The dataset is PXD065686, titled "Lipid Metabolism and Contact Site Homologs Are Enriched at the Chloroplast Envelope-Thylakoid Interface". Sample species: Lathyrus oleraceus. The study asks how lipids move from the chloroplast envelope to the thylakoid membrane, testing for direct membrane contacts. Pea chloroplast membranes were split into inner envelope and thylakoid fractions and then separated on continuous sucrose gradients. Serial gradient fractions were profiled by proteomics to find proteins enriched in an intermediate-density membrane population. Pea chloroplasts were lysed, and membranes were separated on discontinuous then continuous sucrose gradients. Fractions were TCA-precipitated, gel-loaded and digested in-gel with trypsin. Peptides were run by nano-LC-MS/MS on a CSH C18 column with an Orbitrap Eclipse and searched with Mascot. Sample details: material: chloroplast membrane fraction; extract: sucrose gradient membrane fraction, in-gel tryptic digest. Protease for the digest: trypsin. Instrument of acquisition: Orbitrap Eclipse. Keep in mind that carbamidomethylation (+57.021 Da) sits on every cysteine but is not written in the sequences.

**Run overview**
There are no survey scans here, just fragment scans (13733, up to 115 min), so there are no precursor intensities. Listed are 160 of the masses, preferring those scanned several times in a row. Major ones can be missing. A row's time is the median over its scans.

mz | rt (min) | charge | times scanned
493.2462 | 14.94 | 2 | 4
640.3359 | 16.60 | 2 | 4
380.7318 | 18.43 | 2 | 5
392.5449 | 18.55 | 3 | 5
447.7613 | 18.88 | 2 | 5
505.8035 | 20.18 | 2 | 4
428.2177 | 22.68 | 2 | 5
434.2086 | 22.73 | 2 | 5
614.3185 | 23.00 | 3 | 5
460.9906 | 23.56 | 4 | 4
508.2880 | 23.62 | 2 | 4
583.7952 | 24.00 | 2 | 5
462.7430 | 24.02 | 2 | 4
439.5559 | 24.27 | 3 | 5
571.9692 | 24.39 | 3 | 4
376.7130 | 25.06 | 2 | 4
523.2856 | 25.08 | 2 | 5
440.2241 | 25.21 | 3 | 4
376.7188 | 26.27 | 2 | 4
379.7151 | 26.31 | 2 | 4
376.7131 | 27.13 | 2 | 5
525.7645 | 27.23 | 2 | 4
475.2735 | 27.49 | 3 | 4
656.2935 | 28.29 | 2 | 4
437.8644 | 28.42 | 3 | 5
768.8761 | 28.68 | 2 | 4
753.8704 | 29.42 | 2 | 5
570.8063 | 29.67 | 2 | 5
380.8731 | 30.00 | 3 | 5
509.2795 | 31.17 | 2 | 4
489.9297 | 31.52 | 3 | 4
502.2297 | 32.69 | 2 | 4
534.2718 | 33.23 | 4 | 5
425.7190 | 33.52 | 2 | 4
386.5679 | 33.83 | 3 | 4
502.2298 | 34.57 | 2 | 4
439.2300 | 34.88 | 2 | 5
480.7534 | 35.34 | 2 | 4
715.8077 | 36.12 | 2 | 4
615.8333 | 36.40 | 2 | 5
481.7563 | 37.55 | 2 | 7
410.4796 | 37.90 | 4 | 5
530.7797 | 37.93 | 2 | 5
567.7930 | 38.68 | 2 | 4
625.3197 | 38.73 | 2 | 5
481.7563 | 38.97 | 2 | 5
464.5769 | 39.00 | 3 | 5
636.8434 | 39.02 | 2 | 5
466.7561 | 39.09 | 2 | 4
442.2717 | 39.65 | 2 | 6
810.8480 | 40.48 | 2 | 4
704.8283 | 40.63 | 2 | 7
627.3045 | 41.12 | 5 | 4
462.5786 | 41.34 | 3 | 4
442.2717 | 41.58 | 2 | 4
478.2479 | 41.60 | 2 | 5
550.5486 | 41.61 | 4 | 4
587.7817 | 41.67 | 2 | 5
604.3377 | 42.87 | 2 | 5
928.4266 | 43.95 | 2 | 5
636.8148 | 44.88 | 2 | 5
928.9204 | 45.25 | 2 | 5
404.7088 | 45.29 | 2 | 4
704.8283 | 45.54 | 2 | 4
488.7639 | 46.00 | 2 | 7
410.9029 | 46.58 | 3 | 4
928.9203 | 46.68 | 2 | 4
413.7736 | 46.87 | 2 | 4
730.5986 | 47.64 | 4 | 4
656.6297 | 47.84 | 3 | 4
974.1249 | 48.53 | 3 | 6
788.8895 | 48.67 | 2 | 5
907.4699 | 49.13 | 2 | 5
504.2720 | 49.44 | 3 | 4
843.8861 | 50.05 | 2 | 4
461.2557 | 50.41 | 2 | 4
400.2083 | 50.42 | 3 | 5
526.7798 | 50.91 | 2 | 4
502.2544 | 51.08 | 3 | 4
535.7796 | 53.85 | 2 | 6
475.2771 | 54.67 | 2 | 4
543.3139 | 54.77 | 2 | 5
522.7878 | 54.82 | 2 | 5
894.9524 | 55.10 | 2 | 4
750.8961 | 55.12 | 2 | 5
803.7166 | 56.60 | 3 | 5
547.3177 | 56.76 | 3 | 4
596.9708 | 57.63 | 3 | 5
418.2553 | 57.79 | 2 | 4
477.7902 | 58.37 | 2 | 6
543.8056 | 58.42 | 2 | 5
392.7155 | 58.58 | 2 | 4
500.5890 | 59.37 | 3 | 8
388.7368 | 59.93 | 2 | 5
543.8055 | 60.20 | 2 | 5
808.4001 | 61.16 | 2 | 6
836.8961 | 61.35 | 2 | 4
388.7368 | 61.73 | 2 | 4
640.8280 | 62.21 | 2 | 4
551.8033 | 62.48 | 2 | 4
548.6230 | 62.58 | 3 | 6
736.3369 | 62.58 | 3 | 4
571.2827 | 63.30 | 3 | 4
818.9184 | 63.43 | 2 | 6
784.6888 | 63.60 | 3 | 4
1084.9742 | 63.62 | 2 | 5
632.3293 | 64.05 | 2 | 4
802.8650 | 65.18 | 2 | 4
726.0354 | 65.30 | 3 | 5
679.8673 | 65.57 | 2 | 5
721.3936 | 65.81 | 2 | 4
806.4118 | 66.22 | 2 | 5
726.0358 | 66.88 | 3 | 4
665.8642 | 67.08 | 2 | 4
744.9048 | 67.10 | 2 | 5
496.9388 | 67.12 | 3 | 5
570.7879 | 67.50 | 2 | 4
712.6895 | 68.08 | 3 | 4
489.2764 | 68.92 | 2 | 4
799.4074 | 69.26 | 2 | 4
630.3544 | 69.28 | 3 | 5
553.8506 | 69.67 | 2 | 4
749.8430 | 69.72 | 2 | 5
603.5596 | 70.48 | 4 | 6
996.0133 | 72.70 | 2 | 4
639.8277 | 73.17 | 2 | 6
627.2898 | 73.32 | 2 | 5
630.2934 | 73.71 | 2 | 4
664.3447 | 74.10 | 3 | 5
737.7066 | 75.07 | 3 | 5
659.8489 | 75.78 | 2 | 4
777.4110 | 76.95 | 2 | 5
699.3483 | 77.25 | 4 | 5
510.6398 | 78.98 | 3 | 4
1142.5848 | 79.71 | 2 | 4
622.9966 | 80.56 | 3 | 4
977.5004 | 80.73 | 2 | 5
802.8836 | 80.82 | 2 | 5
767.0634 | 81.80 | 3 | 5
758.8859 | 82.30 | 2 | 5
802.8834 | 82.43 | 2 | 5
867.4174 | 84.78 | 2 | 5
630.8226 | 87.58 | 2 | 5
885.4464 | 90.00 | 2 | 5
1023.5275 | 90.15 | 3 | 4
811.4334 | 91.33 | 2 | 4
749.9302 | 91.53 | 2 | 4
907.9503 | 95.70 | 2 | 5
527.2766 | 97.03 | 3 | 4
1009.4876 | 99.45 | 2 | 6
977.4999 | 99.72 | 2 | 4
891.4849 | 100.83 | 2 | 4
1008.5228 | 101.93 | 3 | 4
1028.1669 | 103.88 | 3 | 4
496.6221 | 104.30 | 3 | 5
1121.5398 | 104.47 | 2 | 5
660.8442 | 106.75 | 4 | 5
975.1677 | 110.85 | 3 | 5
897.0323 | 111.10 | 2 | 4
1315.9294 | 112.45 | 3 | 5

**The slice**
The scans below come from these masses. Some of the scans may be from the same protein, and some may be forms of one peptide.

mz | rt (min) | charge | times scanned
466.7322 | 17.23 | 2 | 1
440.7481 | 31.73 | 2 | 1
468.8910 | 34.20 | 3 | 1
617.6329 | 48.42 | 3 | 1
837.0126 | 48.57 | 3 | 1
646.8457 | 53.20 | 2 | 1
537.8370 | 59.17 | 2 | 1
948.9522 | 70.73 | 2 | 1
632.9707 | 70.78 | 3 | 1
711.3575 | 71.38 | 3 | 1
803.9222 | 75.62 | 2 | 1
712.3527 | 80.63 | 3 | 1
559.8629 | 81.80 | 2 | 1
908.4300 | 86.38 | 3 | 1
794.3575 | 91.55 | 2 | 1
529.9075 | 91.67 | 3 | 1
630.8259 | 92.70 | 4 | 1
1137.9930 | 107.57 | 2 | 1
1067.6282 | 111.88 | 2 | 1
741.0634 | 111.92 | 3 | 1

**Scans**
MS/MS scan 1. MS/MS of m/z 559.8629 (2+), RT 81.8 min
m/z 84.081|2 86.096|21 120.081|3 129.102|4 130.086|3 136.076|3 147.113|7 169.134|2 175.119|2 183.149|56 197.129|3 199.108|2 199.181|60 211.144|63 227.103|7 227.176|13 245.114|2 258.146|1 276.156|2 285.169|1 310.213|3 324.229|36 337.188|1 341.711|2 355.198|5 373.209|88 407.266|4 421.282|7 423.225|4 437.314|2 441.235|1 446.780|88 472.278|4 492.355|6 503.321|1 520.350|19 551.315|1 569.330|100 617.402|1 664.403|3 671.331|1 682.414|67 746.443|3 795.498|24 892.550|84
Proposed peptide: IIPLLPVPEK [0.99]
Marked peaks: imm K-NH3 (84.081), imm L/I (86.096), y_1-H2O (129.102), y_1-NH3 (130.086), y_1 (147.113), int PV-CO (169.134), int IP-CO (183.149), int PV (197.129), int PE-CO (199.108), a_2 (199.181), int IP (211.144), int PE (227.103), b_2 (227.176), y_2-H2O (258.146), y_2 (276.156), y_5²⁺ (285.169), int LPV (310.213), b_3 (324.229), y_6²⁺ (341.711), y_3-H2O (355.198), y_3 (373.209), int LPVP (407.266), int PLLP (421.282), int PVPE (423.225), b_4 (437.314), y_8²⁺ (446.780), y_4 (472.278), y_9²⁺ (503.321), int PLLPV (520.350), y_5-H2O (551.315), y_5 (569.330), int PLLPVP (617.402), y_6-H2O (664.403), y_6 (682.414), y_7 (795.498), y_8 (892.550)

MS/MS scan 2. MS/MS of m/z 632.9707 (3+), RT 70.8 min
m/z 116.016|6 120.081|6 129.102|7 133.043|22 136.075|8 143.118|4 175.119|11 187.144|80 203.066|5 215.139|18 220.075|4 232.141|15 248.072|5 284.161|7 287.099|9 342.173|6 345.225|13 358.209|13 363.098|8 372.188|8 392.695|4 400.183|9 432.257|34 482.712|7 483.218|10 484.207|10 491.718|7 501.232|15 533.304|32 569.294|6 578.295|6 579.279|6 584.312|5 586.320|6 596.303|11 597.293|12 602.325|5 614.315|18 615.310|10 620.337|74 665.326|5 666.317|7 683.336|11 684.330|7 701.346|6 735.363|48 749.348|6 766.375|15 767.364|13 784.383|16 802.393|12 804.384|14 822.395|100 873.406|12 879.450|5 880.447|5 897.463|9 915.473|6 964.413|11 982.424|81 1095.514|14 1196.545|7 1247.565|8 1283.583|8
Proposed peptide: TLGDNISTLCSDSTSLGR [0.99]
Marked peaks: imm C(cam) (133.043), y_1 (175.119), a_2 (187.144), int SD (203.066), b_2 (215.139), int CS-CO (220.075), y_2 (232.141), int CS (248.072), int GDN (287.099), y_3 (345.225), int CSD (363.098), int LGDN (400.183), y_4 (432.257), y_9-H2O²⁺ (482.712), b_5-H2O (483.218), b_5-NH3 (484.207), y_9²⁺ (491.718), b_5 (501.232), y_5 (533.304), a_6 (586.320), b_6-H2O (596.303), b_6-NH3 (597.293), y_6-H2O (602.325), b_6 (614.315), y_6 (620.337), b_7-H2O (683.336), b_7 (701.346), y_7 (735.363), b_8-H2O (784.383), b_8 (802.393), y_8-H2O (804.384), y_8 (822.395), b_9-H2O (897.463), b_9 (915.473), y_9-H2O (964.413), y_9 (982.424), y_10 (1095.514), y_12 (1283.583)

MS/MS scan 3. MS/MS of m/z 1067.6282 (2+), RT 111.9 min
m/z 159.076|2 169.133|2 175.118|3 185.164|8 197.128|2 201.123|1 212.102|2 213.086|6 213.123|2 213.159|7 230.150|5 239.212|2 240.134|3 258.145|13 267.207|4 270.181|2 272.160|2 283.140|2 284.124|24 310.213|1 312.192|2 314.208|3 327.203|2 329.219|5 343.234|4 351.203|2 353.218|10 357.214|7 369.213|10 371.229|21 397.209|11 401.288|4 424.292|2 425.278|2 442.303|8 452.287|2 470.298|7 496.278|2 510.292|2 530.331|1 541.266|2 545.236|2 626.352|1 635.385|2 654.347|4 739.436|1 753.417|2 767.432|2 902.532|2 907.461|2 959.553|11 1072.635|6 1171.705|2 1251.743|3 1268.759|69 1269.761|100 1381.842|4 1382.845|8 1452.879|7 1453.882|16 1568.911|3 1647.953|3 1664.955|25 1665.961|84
Proposed peptide: IVTGVPDAIPVIGSSVVELLR [0.99]
Marked peaks: y_1 (175.118), a_2 (185.164), b_2 (213.159), int VTG-H2O (240.134), int VTG (258.145), int VIG (270.181), int PDA (284.124), int IPV (310.213), b_3 (314.208), a_4 (343.234), b_4-H2O (353.218), int VTGV (357.214), b_4 (371.229), int PDAI (397.209), y_3 (401.288), a_5 (442.303), b_5-H2O (452.287), b_5 (470.298), y_4 (530.331), b_8 (753.417), y_8 (902.532), y_9 (959.553), y_10 (1072.635), y_11 (1171.705), y_12 (1268.759), y_12+i (1269.761), y_13 (1381.842), y_14 (1452.879), y_16 (1664.955)

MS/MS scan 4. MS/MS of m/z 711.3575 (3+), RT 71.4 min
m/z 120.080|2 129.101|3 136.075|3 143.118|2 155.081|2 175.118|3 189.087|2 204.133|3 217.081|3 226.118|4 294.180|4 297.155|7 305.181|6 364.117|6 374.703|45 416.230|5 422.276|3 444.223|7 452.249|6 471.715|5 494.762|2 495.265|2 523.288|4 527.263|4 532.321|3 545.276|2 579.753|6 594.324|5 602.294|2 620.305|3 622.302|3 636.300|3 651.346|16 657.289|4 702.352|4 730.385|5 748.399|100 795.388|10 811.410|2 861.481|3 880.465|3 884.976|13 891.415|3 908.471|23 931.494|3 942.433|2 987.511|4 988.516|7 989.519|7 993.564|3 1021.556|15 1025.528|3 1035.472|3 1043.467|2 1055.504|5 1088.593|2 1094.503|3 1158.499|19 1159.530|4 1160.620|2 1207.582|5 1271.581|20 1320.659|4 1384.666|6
Proposed peptide: SEM[Oxidation]PPVKEEDLIPGAAFTGK [0.99]
Marked peaks: imm F (120.080), y_1-H2O (129.101), int PG (155.081), a_2 (189.087), y_2 (204.133), b_2 (217.081), int PGA (226.118), int PPV (294.180), int PGAA (297.155), y_3 (305.181), b_3 (364.117), y_8²⁺ (374.703), int PPVK (422.276), int PGAAF (444.223), y_4 (452.249), y_5 (523.288), b_10²⁺ (579.753), y_6 (594.324), b_11²⁺ (636.300), y_7 (651.346), b_6 (657.289), y_8-H2O (730.385), y_8 (748.399), y_9 (861.481), y_17²⁺ (884.976), b_9 (1043.467), b_10-CH4SO (1094.503), b_10 (1158.499), b_11-CH4SO (1207.582), b_11 (1271.581), b_12-CH4SO (1320.659), b_12 (1384.666)

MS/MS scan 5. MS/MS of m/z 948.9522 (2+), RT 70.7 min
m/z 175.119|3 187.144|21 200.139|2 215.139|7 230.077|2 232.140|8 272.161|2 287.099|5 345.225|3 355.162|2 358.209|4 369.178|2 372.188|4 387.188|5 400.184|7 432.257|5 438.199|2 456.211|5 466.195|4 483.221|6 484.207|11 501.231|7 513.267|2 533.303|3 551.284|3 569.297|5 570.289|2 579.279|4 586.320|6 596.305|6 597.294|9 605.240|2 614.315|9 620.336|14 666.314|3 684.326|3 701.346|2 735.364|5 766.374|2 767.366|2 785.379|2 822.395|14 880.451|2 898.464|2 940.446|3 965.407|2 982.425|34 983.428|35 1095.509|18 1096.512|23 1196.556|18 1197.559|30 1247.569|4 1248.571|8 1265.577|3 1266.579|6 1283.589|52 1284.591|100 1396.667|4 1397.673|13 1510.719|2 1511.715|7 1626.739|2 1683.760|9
The same neutral mass as scan 2, at another charge and at about the same time. Shared peaks include that scan's y_4, y_5, y_6, y_7, y_8, y_9, y_10 and y_12.
Proposed peptide: TLGDNISTLCSDSTSLGR [0.99]
Marked peaks: y_1 (175.119), a_2 (187.144), b_2 (215.139), int DN (230.077), y_2 (232.140), b_3 (272.161), int GDN (287.099), y_3 (345.225), b_4-H2O (369.178), b_4 (387.188), int LGDN (400.184), y_4 (432.257), b_5-H2O (483.221), b_5-NH3 (484.207), b_5 (501.231), y_5 (533.303), a_6 (586.320), b_6-H2O (596.305), b_6-NH3 (597.294), b_6 (614.315), y_6 (620.336), b_7-NH3 (684.326), b_7 (701.346), y_7 (735.364), y_8 (822.395), precursor-NH3²⁺ (940.446), y_9-NH3 (965.407), y_9 (982.425), y_9+i (983.428), y_10 (1095.509), y_10+i (1096.512), y_11 (1196.556), y_12-H2O (1265.577), y_12 (1283.589), y_13 (1396.667), y_14 (1510.719)

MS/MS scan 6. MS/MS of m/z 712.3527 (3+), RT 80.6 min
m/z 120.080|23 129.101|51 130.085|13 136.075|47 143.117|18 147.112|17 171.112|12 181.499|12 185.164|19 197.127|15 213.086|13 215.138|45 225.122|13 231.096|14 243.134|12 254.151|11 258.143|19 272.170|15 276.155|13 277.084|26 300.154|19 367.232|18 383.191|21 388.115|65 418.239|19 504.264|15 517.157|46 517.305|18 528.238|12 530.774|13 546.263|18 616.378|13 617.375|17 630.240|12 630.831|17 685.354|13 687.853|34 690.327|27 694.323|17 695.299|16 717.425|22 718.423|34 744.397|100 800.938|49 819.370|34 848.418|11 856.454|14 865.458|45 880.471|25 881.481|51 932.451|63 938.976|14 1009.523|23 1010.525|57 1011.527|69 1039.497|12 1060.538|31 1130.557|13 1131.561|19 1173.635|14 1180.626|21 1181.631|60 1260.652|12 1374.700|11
Proposed peptide: EEM[Oxidation]EILNSLKLEADEVEK [0.99]
Marked peaks: y_1-H2O (129.101), y_1-NH3 (130.085), y_1 (147.112), a_2 (231.096), y_2-H2O (258.143), y_2 (276.155), int EM[Oxidation] (277.084), b_3-H2O (388.115), y_4 (504.264), b_4-H2O (517.157), y_9²⁺ (530.774), b_5-H2O (630.240), y_11²⁺ (630.831), y_12²⁺ (687.853), y_6 (690.327), y_13²⁺ (744.397), y_14²⁺ (800.938), y_7 (819.370), y_15-H2O²⁺ (856.454), y_15²⁺ (865.458), y_8 (932.451), y_16²⁺ (938.976), y_9 (1060.538), y_10 (1173.635), y_11 (1260.652), y_12 (1374.700)
Probable second peptide in the scan: ELGLEYTVVSVGR, charge 2, m/z 711.39; its peaks: b_2 (243.134), b_3 (300.154), y_4 (418.239), y_5 (517.305), y_6 (616.378), y_7 (717.425), y_9 (1009.523)

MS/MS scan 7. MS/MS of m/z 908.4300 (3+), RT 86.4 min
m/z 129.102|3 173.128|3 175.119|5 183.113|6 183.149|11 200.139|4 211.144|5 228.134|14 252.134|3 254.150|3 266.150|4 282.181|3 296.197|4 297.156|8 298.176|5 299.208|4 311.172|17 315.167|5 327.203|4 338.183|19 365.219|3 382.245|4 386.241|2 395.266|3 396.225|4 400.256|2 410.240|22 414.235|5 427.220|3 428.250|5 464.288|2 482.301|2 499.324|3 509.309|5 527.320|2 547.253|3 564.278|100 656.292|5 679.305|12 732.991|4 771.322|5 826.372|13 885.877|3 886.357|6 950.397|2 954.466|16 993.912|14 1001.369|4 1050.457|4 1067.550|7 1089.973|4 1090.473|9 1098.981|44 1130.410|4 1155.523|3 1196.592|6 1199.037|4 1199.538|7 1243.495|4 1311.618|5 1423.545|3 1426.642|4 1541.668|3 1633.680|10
Proposed peptide: AGVVSLPLSENDDDDEIKFDPEYR [0.99]
Marked peaks: y_1 (175.119), int LP-CO (183.149), a_3 (200.139), int LP (211.144), b_3 (228.134), int SLP (298.176), a_4 (299.208), b_4 (327.203), y_2 (338.183), a_5 (386.241), b_5-H2O (396.225), b_5 (414.235), int PLSE (427.220), a_6 (499.324), b_6-H2O (509.309), b_6 (527.320), y_4-NH3 (547.253), y_4 (564.278), int PLSEND (656.292), y_5 (679.305), y_6 (826.372), y_14²⁺ (885.877), y_15²⁺ (950.397), y_7 (954.466), y_16²⁺ (993.912), y_17²⁺ (1050.457), y_8 (1067.550), y_18-H2O²⁺ (1089.973), y_18-NH3²⁺ (1090.473), y_18²⁺ (1098.981), y_19²⁺ (1155.523), y_9 (1196.592), y_20²⁺ (1199.037), y_20²⁺+i (1199.538), y_10 (1311.618), y_11 (1426.642), y_12 (1541.668)

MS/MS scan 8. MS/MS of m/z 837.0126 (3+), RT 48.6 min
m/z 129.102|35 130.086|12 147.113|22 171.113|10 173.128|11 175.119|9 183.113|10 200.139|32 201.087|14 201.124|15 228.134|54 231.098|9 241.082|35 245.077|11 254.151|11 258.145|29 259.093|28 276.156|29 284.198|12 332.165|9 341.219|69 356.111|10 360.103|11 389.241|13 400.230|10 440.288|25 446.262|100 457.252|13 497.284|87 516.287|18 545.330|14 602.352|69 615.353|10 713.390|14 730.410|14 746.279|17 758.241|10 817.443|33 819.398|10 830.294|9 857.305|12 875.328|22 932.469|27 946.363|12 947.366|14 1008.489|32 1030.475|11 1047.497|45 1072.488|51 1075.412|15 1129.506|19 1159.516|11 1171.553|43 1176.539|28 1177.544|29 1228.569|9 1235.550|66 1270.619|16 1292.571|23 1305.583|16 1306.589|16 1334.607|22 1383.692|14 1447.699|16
Proposed peptide: VTADDEDEAEEEEDDSQGVGLEK [0.99]
Marked peaks: y_1-H2O (129.102), y_1-NH3 (130.086), y_1 (147.113), int GL (171.113), a_2 (173.128), b_2-H2O (183.113), int EA (201.087), b_2 (201.124), int EE-CO (231.098), int EE-H2O (241.082), int DE (245.077), b_3-H2O (254.151), y_2-H2O (258.145), int EE (259.093), y_2 (276.156), int DDE (360.103), y_3 (389.241), y_4 (446.262), y_5 (545.330), y_6 (602.352), y_7-NH3 (713.390), y_7 (730.410), b_7 (746.279), y_8 (817.443), b_8 (875.328), y_9 (932.469), b_9 (946.363), b_9+i (947.366), y_10-NH3 (1030.475), y_10 (1047.497), b_10 (1075.412), y_11-NH3 (1159.516), y_11 (1176.539), y_11+i (1177.544), y_12 (1305.583), y_12+i (1306.589)

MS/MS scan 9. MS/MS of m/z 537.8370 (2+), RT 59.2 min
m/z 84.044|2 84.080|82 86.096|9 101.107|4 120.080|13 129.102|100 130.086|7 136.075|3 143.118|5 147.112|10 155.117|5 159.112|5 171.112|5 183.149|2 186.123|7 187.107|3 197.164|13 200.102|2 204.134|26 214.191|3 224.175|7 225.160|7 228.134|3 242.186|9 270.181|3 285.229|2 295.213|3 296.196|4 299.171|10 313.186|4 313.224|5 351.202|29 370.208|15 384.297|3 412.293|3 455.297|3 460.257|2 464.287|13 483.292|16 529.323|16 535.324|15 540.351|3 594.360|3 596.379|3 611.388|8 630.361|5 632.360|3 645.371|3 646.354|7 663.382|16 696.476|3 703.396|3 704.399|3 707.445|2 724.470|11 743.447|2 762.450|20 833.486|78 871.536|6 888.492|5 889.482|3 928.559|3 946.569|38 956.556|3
Proposed peptide: KLAVQALFGK [0.99]
Marked peaks: imm Q-NH3 (84.044), imm K-NH3 (84.080), imm L/I (86.096), a_1 (101.107), imm F (120.080), y_1-H2O (129.102), y_1-NH3 (130.086), int AV-CO (143.118), y_1 (147.112), int AV (171.112), y_2-H2O (186.123), y_2-NH3 (187.107), int QA (200.102), y_2 (204.134), a_2 (214.191), b_2-H2O (224.175), b_2-NH3 (225.160), int VQ (228.134), b_2 (242.186), a_3 (285.229), b_3-H2O (295.213), b_3-NH3 (296.196), int AVQ (299.171), int QAL (313.186), b_3 (313.224), y_3 (351.202), int AVQA (370.208), a_4 (384.297), b_4 (412.293), int QALF (460.257), y_4 (464.287), precursor-NH3²⁺ (529.323), y_5 (535.324), b_5 (540.351), b_6-NH3 (594.360), b_6 (611.388), y_6-NH3 (646.354), y_6 (663.382), a_7 (696.476), b_7-NH3 (707.445), b_7 (724.470), y_7 (762.450), y_8 (833.486), b_8 (871.536), b_9 (928.559), y_9 (946.569)

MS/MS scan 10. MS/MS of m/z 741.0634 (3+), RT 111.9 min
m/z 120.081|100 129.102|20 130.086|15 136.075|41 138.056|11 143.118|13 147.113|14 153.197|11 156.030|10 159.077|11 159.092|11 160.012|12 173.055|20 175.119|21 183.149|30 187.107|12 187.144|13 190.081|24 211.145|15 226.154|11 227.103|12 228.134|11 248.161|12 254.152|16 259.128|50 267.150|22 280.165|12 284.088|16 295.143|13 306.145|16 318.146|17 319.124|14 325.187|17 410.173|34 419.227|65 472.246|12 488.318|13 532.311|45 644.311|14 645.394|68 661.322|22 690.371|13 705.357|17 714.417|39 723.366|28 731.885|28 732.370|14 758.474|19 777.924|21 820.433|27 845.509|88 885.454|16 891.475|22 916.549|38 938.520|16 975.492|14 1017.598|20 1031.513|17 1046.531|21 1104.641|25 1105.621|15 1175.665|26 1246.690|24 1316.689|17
Proposed peptide: ADVSTIAM[Oxidation]GIAASTASIILGGGTK [0.99]
Marked peaks: y_1-H2O (129.102), y_1-NH3 (130.086), y_1 (147.113), a_2 (159.077), int LGG (228.134), y_2 (248.161), y_5 (419.227), y_6 (532.311), y_7 (645.394), y_8 (758.474), y_9 (845.509), y_10 (916.549), b_10 (975.492), y_11 (1017.598), b_11 (1046.531), y_12 (1104.641), y_13 (1175.665), y_14 (1246.690)

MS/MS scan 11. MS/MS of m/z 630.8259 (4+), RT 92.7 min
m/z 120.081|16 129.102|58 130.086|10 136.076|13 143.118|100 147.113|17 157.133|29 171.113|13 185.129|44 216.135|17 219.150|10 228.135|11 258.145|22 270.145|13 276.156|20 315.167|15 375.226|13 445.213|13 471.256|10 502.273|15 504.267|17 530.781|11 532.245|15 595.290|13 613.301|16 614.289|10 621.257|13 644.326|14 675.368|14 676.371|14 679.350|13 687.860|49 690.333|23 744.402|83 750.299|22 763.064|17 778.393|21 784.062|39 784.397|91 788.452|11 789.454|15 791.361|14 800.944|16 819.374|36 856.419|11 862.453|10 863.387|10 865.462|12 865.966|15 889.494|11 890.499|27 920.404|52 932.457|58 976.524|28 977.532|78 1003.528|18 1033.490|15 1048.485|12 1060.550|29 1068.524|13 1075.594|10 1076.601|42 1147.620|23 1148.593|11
Relative to scan 6, the neutral mass is about 385.24 Da heavier. The peaks in common include that scan's y_7, y_8, y_9, y_9²⁺, y_12²⁺, y_13²⁺, y_14²⁺ and y_15²⁺.
Proposed peptide: GLSKEEM[Oxidation]EILNSLKLEADEVEK [0.99]
Marked peaks: y_1-H2O (129.102), y_1-NH3 (130.086), a_2 (143.118), y_1 (147.113), b_2 (171.113), int SK (216.135), int LN (228.135), b_3 (258.145), y_2 (276.156), int LNS (315.167), y_3 (375.226), y_4 (504.267), y_9²⁺ (530.781), b_6 (644.326), y_12-NH3²⁺ (679.350), y_12²⁺ (687.860), y_6 (690.333), y_13²⁺ (744.402), y_20³⁺ (784.062), y_20³⁺+i (784.397), b_7 (791.361), y_14²⁺ (800.944), y_7 (819.374), y_15²⁺ (865.462), y_15²⁺+i (865.966), b_8 (920.404), y_8 (932.457), b_9 (1033.490), y_9 (1060.550)

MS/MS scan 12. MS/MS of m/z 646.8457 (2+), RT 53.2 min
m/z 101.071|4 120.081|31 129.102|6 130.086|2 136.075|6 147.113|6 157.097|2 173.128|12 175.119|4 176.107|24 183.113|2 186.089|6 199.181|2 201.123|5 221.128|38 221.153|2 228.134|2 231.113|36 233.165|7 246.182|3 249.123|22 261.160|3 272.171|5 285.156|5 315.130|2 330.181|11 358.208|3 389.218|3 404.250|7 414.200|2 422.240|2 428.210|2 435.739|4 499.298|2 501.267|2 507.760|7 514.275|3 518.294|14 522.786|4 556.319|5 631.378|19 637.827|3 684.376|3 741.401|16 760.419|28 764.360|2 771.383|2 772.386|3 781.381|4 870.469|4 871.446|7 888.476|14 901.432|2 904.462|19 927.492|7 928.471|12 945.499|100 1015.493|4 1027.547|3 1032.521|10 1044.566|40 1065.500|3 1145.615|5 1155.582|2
Proposed peptide: FTVGQELNGTVK [0.99]
Marked peaks: imm Q (101.071), imm F (120.081), y_1-H2O (129.102), y_1-NH3 (130.086), y_1 (147.113), int VG (157.097), int TV-CO (173.128), int TV-H2O (183.113), int GQ (186.089), int TV (201.123), a_2 (221.128), int LN (228.134), b_2-H2O (231.113), y_2 (246.182), b_2 (249.123), int VGQ (285.156), int GQE (315.130), b_3-H2O (330.181), y_4 (404.250), int VGQE (414.200), int GQEL (428.210), y_8-H2O²⁺ (435.739), y_5-NH3 (501.267), y_10-NH3²⁺ (514.275), y_5 (518.294), y_10²⁺ (522.786), y_6 (631.378), y_7 (760.419), y_8-H2O (870.469), y_8 (888.476), y_9-H2O (927.492), y_9 (945.499), y_10-NH3 (1027.547), y_10 (1044.566), y_11 (1145.615)

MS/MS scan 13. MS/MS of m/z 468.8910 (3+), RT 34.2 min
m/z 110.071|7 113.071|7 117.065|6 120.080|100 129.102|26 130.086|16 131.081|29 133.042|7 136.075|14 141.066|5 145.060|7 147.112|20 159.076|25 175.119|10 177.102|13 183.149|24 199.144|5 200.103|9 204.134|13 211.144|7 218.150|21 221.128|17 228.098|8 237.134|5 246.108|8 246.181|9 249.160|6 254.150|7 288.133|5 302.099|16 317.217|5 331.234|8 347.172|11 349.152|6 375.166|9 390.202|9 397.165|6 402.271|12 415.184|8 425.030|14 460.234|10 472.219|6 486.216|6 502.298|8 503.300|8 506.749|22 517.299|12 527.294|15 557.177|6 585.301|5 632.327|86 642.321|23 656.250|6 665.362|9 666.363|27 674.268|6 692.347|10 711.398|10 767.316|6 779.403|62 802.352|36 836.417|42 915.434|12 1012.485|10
Proposed peptide: SGTFPLCDGSHVK [0.99]
Marked peaks: imm H (110.071), a_2 (117.065), imm F (120.080), y_1-H2O (129.102), y_1-NH3 (130.086), imm C(cam) (133.042), b_2 (145.060), y_1 (147.112), b_3-H2O (228.098), b_3 (246.108), y_2 (246.181), b_4-H2O (375.166), b_5-H2O (472.219), y_9²⁺ (506.749), y_5 (527.294), b_6-H2O (585.301), y_6 (642.321), y_7 (802.352), y_8 (915.434), y_9 (1012.485)

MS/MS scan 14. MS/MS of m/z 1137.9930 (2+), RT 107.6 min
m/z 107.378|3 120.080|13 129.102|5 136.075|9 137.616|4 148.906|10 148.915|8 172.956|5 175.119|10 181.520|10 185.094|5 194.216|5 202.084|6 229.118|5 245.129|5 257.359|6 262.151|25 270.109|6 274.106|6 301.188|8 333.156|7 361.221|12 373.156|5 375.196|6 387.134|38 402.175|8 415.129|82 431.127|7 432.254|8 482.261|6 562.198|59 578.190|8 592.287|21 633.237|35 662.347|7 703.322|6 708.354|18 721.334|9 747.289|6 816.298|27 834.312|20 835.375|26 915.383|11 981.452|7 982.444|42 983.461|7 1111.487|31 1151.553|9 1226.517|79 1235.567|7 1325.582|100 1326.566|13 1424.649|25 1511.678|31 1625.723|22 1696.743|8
Proposed peptide: CGDVFANSVVDEFNECAVSR [0.99]
Marked peaks: imm F (120.080), y_1 (175.119), int NS (202.084), y_2-NH3 (245.129), y_2 (262.151), int FAN (333.156), y_3 (361.221), y_4 (432.254), y_5 (592.287), y_6-H2O (703.322), y_6 (721.334), b_7-NH3 (747.289), b_8-NH3 (834.312), y_7 (835.375), y_8 (982.444), y_9 (1111.487), y_10 (1226.517), y_11 (1325.582), y_12 (1424.649), y_13 (1511.678), y_14 (1625.723), y_15 (1696.743)

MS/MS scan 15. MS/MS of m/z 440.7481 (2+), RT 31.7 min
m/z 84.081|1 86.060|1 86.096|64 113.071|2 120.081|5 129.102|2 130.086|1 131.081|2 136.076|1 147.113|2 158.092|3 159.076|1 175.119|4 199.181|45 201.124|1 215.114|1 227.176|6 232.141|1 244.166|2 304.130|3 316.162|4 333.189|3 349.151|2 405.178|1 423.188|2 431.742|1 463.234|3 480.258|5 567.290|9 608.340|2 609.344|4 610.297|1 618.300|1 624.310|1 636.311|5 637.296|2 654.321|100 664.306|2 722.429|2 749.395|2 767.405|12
Proposed peptide: IISSFTGR [0.99]
Marked peaks: imm L/I (86.096), imm F (120.081), int TG-CO (131.081), y_1-NH3 (158.092), int TG (159.076), y_1 (175.119), a_2 (199.181), int IS (201.124), y_2-NH3 (215.114), b_2 (227.176), y_2 (232.141), y_3-NH3 (316.162), y_3 (333.189), int SSFT (423.188), precursor-H2O²⁺ (431.742), y_4-NH3 (463.234), y_4 (480.258), y_5 (567.290), y_6-H2O (636.311), y_6-NH3 (637.296), y_6 (654.321), y_7-H2O (749.395), y_7 (767.405)

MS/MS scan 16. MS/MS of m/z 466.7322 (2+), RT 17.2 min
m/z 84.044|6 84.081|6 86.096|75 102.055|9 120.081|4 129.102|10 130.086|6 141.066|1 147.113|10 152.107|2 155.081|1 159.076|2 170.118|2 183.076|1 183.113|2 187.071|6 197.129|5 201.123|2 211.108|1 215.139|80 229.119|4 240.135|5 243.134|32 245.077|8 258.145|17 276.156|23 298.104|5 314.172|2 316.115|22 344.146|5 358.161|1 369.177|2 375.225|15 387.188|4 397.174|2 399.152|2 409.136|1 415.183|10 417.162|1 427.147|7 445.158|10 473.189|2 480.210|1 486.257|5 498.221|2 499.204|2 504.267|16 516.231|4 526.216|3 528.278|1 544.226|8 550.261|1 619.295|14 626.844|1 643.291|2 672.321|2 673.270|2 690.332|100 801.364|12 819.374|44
Compared with scan 6, the neutral mass is about 1202.59 Da lighter. Recurring here: that scan's y_1, y_2, y_4, y_6 and y_7.
Proposed peptide: LEADEVEK [0.99]
Marked peaks: imm E-H2O (84.044), imm K-NH3 (84.081), imm L/I (86.096), imm E (102.055), y_1-H2O (129.102), y_1-NH3 (130.086), y_1 (147.113), int AD-CO (159.076), int AD (187.071), int EV-CO (201.123), int EV-H2O (211.108), a_2 (215.139), int EV (229.119), b_2 (243.134), int DE (245.077), y_2-H2O (258.145), y_2 (276.156), int EAD-H2O (298.104), b_3 (314.172), int EAD (316.115), int DEV (344.146), int EVE (358.161), y_3 (375.225), int ADEV (415.183), int EADE (445.158), int DEVE (473.189), y_4-H2O (486.257), y_4 (504.267), y_5 (619.295), y_6-H2O (672.321), y_6 (690.332), y_7-H2O (801.364), y_7 (819.374)

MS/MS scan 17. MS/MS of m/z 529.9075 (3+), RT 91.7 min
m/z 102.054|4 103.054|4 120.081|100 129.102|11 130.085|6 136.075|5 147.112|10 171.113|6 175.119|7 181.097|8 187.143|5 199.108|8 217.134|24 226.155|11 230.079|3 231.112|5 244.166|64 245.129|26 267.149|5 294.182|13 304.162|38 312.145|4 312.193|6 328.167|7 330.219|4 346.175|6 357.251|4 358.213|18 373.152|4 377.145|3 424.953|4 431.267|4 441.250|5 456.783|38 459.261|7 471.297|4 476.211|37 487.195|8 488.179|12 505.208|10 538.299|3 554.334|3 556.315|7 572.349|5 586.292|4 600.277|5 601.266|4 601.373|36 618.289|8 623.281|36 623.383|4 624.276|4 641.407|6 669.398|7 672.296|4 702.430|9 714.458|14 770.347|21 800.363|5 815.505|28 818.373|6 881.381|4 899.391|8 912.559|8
Proposed peptide: QFNDLAEFFGDER [0.99]
Marked peaks: imm E (102.054), imm F (120.081), y_1 (175.119), int ND (230.079), y_2 (304.162), y_5²⁺ (312.145), b_3-NH3 (373.152), int FND (377.145), y_4 (476.211), b_4-H2O (487.195), b_4-NH3 (488.179), b_4 (505.208), b_5-H2O (600.277), b_5-NH3 (601.266), b_5 (618.289), y_5 (623.281), b_6-NH3 (672.296), y_6 (770.347), b_7-H2O (800.363), b_7 (818.373), y_7-H2O (881.381), y_7 (899.391)

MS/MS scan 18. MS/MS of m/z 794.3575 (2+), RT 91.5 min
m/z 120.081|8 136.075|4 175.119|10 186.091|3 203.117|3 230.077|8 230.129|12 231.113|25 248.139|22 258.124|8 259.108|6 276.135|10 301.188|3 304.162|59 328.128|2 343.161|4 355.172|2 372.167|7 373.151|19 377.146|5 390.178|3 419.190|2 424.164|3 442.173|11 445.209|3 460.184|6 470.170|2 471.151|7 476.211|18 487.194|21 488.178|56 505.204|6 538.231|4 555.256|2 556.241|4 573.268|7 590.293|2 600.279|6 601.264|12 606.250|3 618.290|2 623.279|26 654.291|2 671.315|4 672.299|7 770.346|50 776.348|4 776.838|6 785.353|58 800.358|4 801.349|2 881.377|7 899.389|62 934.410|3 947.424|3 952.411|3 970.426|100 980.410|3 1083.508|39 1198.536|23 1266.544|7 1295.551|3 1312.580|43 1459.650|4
Same neutral mass as scan 17, in a different charge state and at about the same time. Recurring here: scan 17's b_4, b_5, y_1, y_2, y_4, y_5, y_6 and y_7.
Proposed peptide: QFNDLAEFFGDER [0.99]
Marked peaks: imm F (120.081), y_1 (175.119), int ND (230.077), a_2 (248.139), b_2-H2O (258.124), b_2-NH3 (259.108), b_2 (276.135), y_2 (304.162), int NDL (343.161), b_3-H2O (372.167), b_3-NH3 (373.151), int FND (377.146), b_3 (390.178), y_3 (419.190), y_4 (476.211), b_4-H2O (487.194), b_4-NH3 (488.178), b_4 (505.204), a_5 (590.293), b_5-H2O (600.279), b_5-NH3 (601.264), y_5-NH3 (606.250), b_5 (618.290), y_5 (623.279), b_6-H2O (671.315), b_6-NH3 (672.299), y_6 (770.346), precursor-H2O²⁺ (785.353), b_7-H2O (800.358), b_7-NH3 (801.349), y_7-H2O (881.377), y_7 (899.389), b_8-H2O (947.424), y_8-H2O (952.411), y_8 (970.426), y_9 (1083.508), y_10 (1198.536), b_11-H2O (1266.544), y_11-NH3 (1295.551), y_11 (1312.580), y_12 (1459.650)

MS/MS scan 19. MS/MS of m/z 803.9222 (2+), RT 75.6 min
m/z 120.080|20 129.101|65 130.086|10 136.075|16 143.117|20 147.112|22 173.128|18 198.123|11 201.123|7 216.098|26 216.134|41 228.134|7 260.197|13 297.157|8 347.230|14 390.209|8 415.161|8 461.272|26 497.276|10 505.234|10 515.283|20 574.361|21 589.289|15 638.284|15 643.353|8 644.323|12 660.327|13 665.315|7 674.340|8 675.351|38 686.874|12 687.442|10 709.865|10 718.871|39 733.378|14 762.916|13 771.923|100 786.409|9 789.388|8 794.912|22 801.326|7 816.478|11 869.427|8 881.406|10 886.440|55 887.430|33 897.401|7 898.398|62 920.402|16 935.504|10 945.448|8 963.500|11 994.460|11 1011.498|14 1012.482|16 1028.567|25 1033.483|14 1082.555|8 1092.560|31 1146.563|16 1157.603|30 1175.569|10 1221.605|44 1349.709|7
Against scan 11, this peptide measures about 913.44 Da lighter. The peaks in common include that scan's b_6, b_8, b_9 and y_1.
Proposed peptide: GLSKEEM[Oxidation]EILNSLK [0.99]
Marked peaks: y_1-H2O (129.101), y_1-NH3 (130.086), a_2 (143.117), y_1 (147.112), y_2 (260.197), y_3 (347.230), y_4 (461.272), b_5-H2O (497.276), b_5 (515.283), y_5 (574.361), y_11-CH4SO²⁺ (643.353), b_6 (644.323), b_12-H2O²⁺ (665.315), y_11²⁺ (675.351), y_12-CH4SO²⁺ (686.874), y_6 (687.442), y_12-H2O²⁺ (709.865), y_12²⁺ (718.871), precursor-CH4SO²⁺ (771.923), precursor-H2O²⁺ (794.912), y_7 (816.478), b_8 (920.402), y_8 (963.500), y_9-CH4SO (1028.567), b_9 (1033.483), y_9 (1092.560), b_10 (1146.563), y_10-CH4SO (1157.603), y_10 (1221.605), y_11 (1349.709)

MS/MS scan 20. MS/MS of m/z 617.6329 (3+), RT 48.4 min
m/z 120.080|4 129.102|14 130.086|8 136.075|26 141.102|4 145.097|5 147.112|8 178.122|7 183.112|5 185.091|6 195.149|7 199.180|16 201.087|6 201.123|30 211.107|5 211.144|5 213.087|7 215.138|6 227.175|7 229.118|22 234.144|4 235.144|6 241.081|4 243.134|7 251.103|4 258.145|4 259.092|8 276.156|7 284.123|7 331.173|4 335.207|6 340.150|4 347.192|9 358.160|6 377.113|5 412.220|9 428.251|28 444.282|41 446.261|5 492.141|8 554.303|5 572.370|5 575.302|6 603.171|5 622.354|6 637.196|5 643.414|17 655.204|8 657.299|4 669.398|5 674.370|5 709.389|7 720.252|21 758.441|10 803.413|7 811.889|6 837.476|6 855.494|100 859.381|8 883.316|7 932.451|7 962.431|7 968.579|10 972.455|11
Proposed peptide: VEDGGM[Oxidation]DYIPDAKPLSK [0.99]
Marked peaks: y_1-H2O (129.102), y_1-NH3 (130.086), imm Y (136.075), y_1 (147.112), int PD-CO (185.091), a_2 (201.123), b_2-H2O (211.107), int IP (211.144), int PD (213.087), b_2 (229.118), y_2 (234.144), int PDA (284.123), int DGGM[Oxidation] (377.113), int PDAK (412.220), y_8²⁺ (428.251), y_4 (444.282), int PDAKPL (622.354), y_6 (643.414), b_7 (720.252), y_7 (758.441), y_15²⁺ (811.889), y_8-H2O (837.476), y_8 (855.494), b_8 (883.316), y_9 (968.579)

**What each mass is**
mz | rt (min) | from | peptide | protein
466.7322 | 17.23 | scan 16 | LEADEVEK | Violaxanthin de-epoxidase (A0A9D4XP18)
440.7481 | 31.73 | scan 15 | IISSFTGR | ATP-dependent Clp protease proteolytic subunit (A0A9D4YKP0)
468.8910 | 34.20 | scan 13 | SGTFPLCDGSHVK | Iron-binding zinc finger CDGSH type domain-containing protein (A0A9D5BJR6)
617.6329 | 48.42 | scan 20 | VEDGGM[Oxidation]DYIPDAKPLSK | Proteasome subunit alpha type-3 (A0A9D5BF16)
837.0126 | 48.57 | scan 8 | VTADDEDEAEEEEDDSQGVGLEK | AIG1-type G domain-containing protein (A0A9D4VKW4)
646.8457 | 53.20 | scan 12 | FTVGQELNGTVK | EFTS
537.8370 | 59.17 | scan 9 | KLAVQALFGK | Armadillo-like repeats domain-containing protein (A0A9D4W7Y8)
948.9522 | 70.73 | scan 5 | TLGDNISTLCSDSTSLGR | Cytochrome P450 monooxygenase 28 (A0A9D4YPN0)
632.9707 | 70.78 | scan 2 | TLGDNISTLCSDSTSLGR | Cytochrome P450 monooxygenase 28 (A0A9D4YPN0)
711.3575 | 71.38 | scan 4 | SEM[Oxidation]PPVKEEDLIPGAAFTGK | EFTS
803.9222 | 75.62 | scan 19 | GLSKEEM[Oxidation]EILNSLK | Violaxanthin de-epoxidase (A0A9D4XP18)
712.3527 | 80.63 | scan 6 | EEM[Oxidation]EILNSLKLEADEVEK | Violaxanthin de-epoxidase (A0A9D4XP18)
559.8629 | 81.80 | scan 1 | IIPLLPVPEK | ATP-dependent Clp protease proteolytic subunit (A0A9D4YKP0)
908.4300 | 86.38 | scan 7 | AGVVSLPLSENDDDDEIKFDPEYR | Cytochrome P450 monooxygenase 28 (A0A9D4YPN0)
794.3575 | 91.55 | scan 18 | QFNDLAEFFGDER | Cytochrome P450 monooxygenase 28 (A0A9D4YPN0)
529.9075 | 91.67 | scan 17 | QFNDLAEFFGDER | Cytochrome P450 monooxygenase 28 (A0A9D4YPN0)
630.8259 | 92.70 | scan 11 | GLSKEEM[Oxidation]EILNSLKLEADEVEK | Violaxanthin de-epoxidase (A0A9D4XP18)
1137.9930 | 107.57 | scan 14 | CGDVFANSVVDEFNECAVSR | Violaxanthin de-epoxidase (A0A9D4XP18)
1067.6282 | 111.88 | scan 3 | IVTGVPDAIPVIGSSVVELLR | petB
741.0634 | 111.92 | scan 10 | ADVSTIAM[Oxidation]GIAASTASIILGGGTK | ATP-dependent Clp protease proteolytic subunit (A0A9D4YKP0)

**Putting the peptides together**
- Scans 1, 10 and 15: 3 peptides of ATP-dependent Clp protease proteolytic subunit (KIW84_024125, A0A9D4YKP0). These scans cover residues 155-178, 222-229 and 264-273 of its 297 residues.
- Scans 2, 5, 7, 17 and 18: 3 peptides of Cytochrome P450 monooxygenase 28 (KIW84_010534, A0A9D4YPN0). These scans cover residues 78-95, 181-204 and 254-266 of its 301 residues.
- Scans 4 and 12: 2 peptides of Elongation factor Ts, mitochondrial (EFTS, A0A9D4YQ80). These scans cover residues 132-151 and 250-261 of its 1044 residues.
- Scans 6, 11, 14, 16 and 19: 5 peptides of Violaxanthin de-epoxidase (KIW84_030223, A0A9D4XP18). These scans cover residues 173-192 and 434-455 of its 467 residues.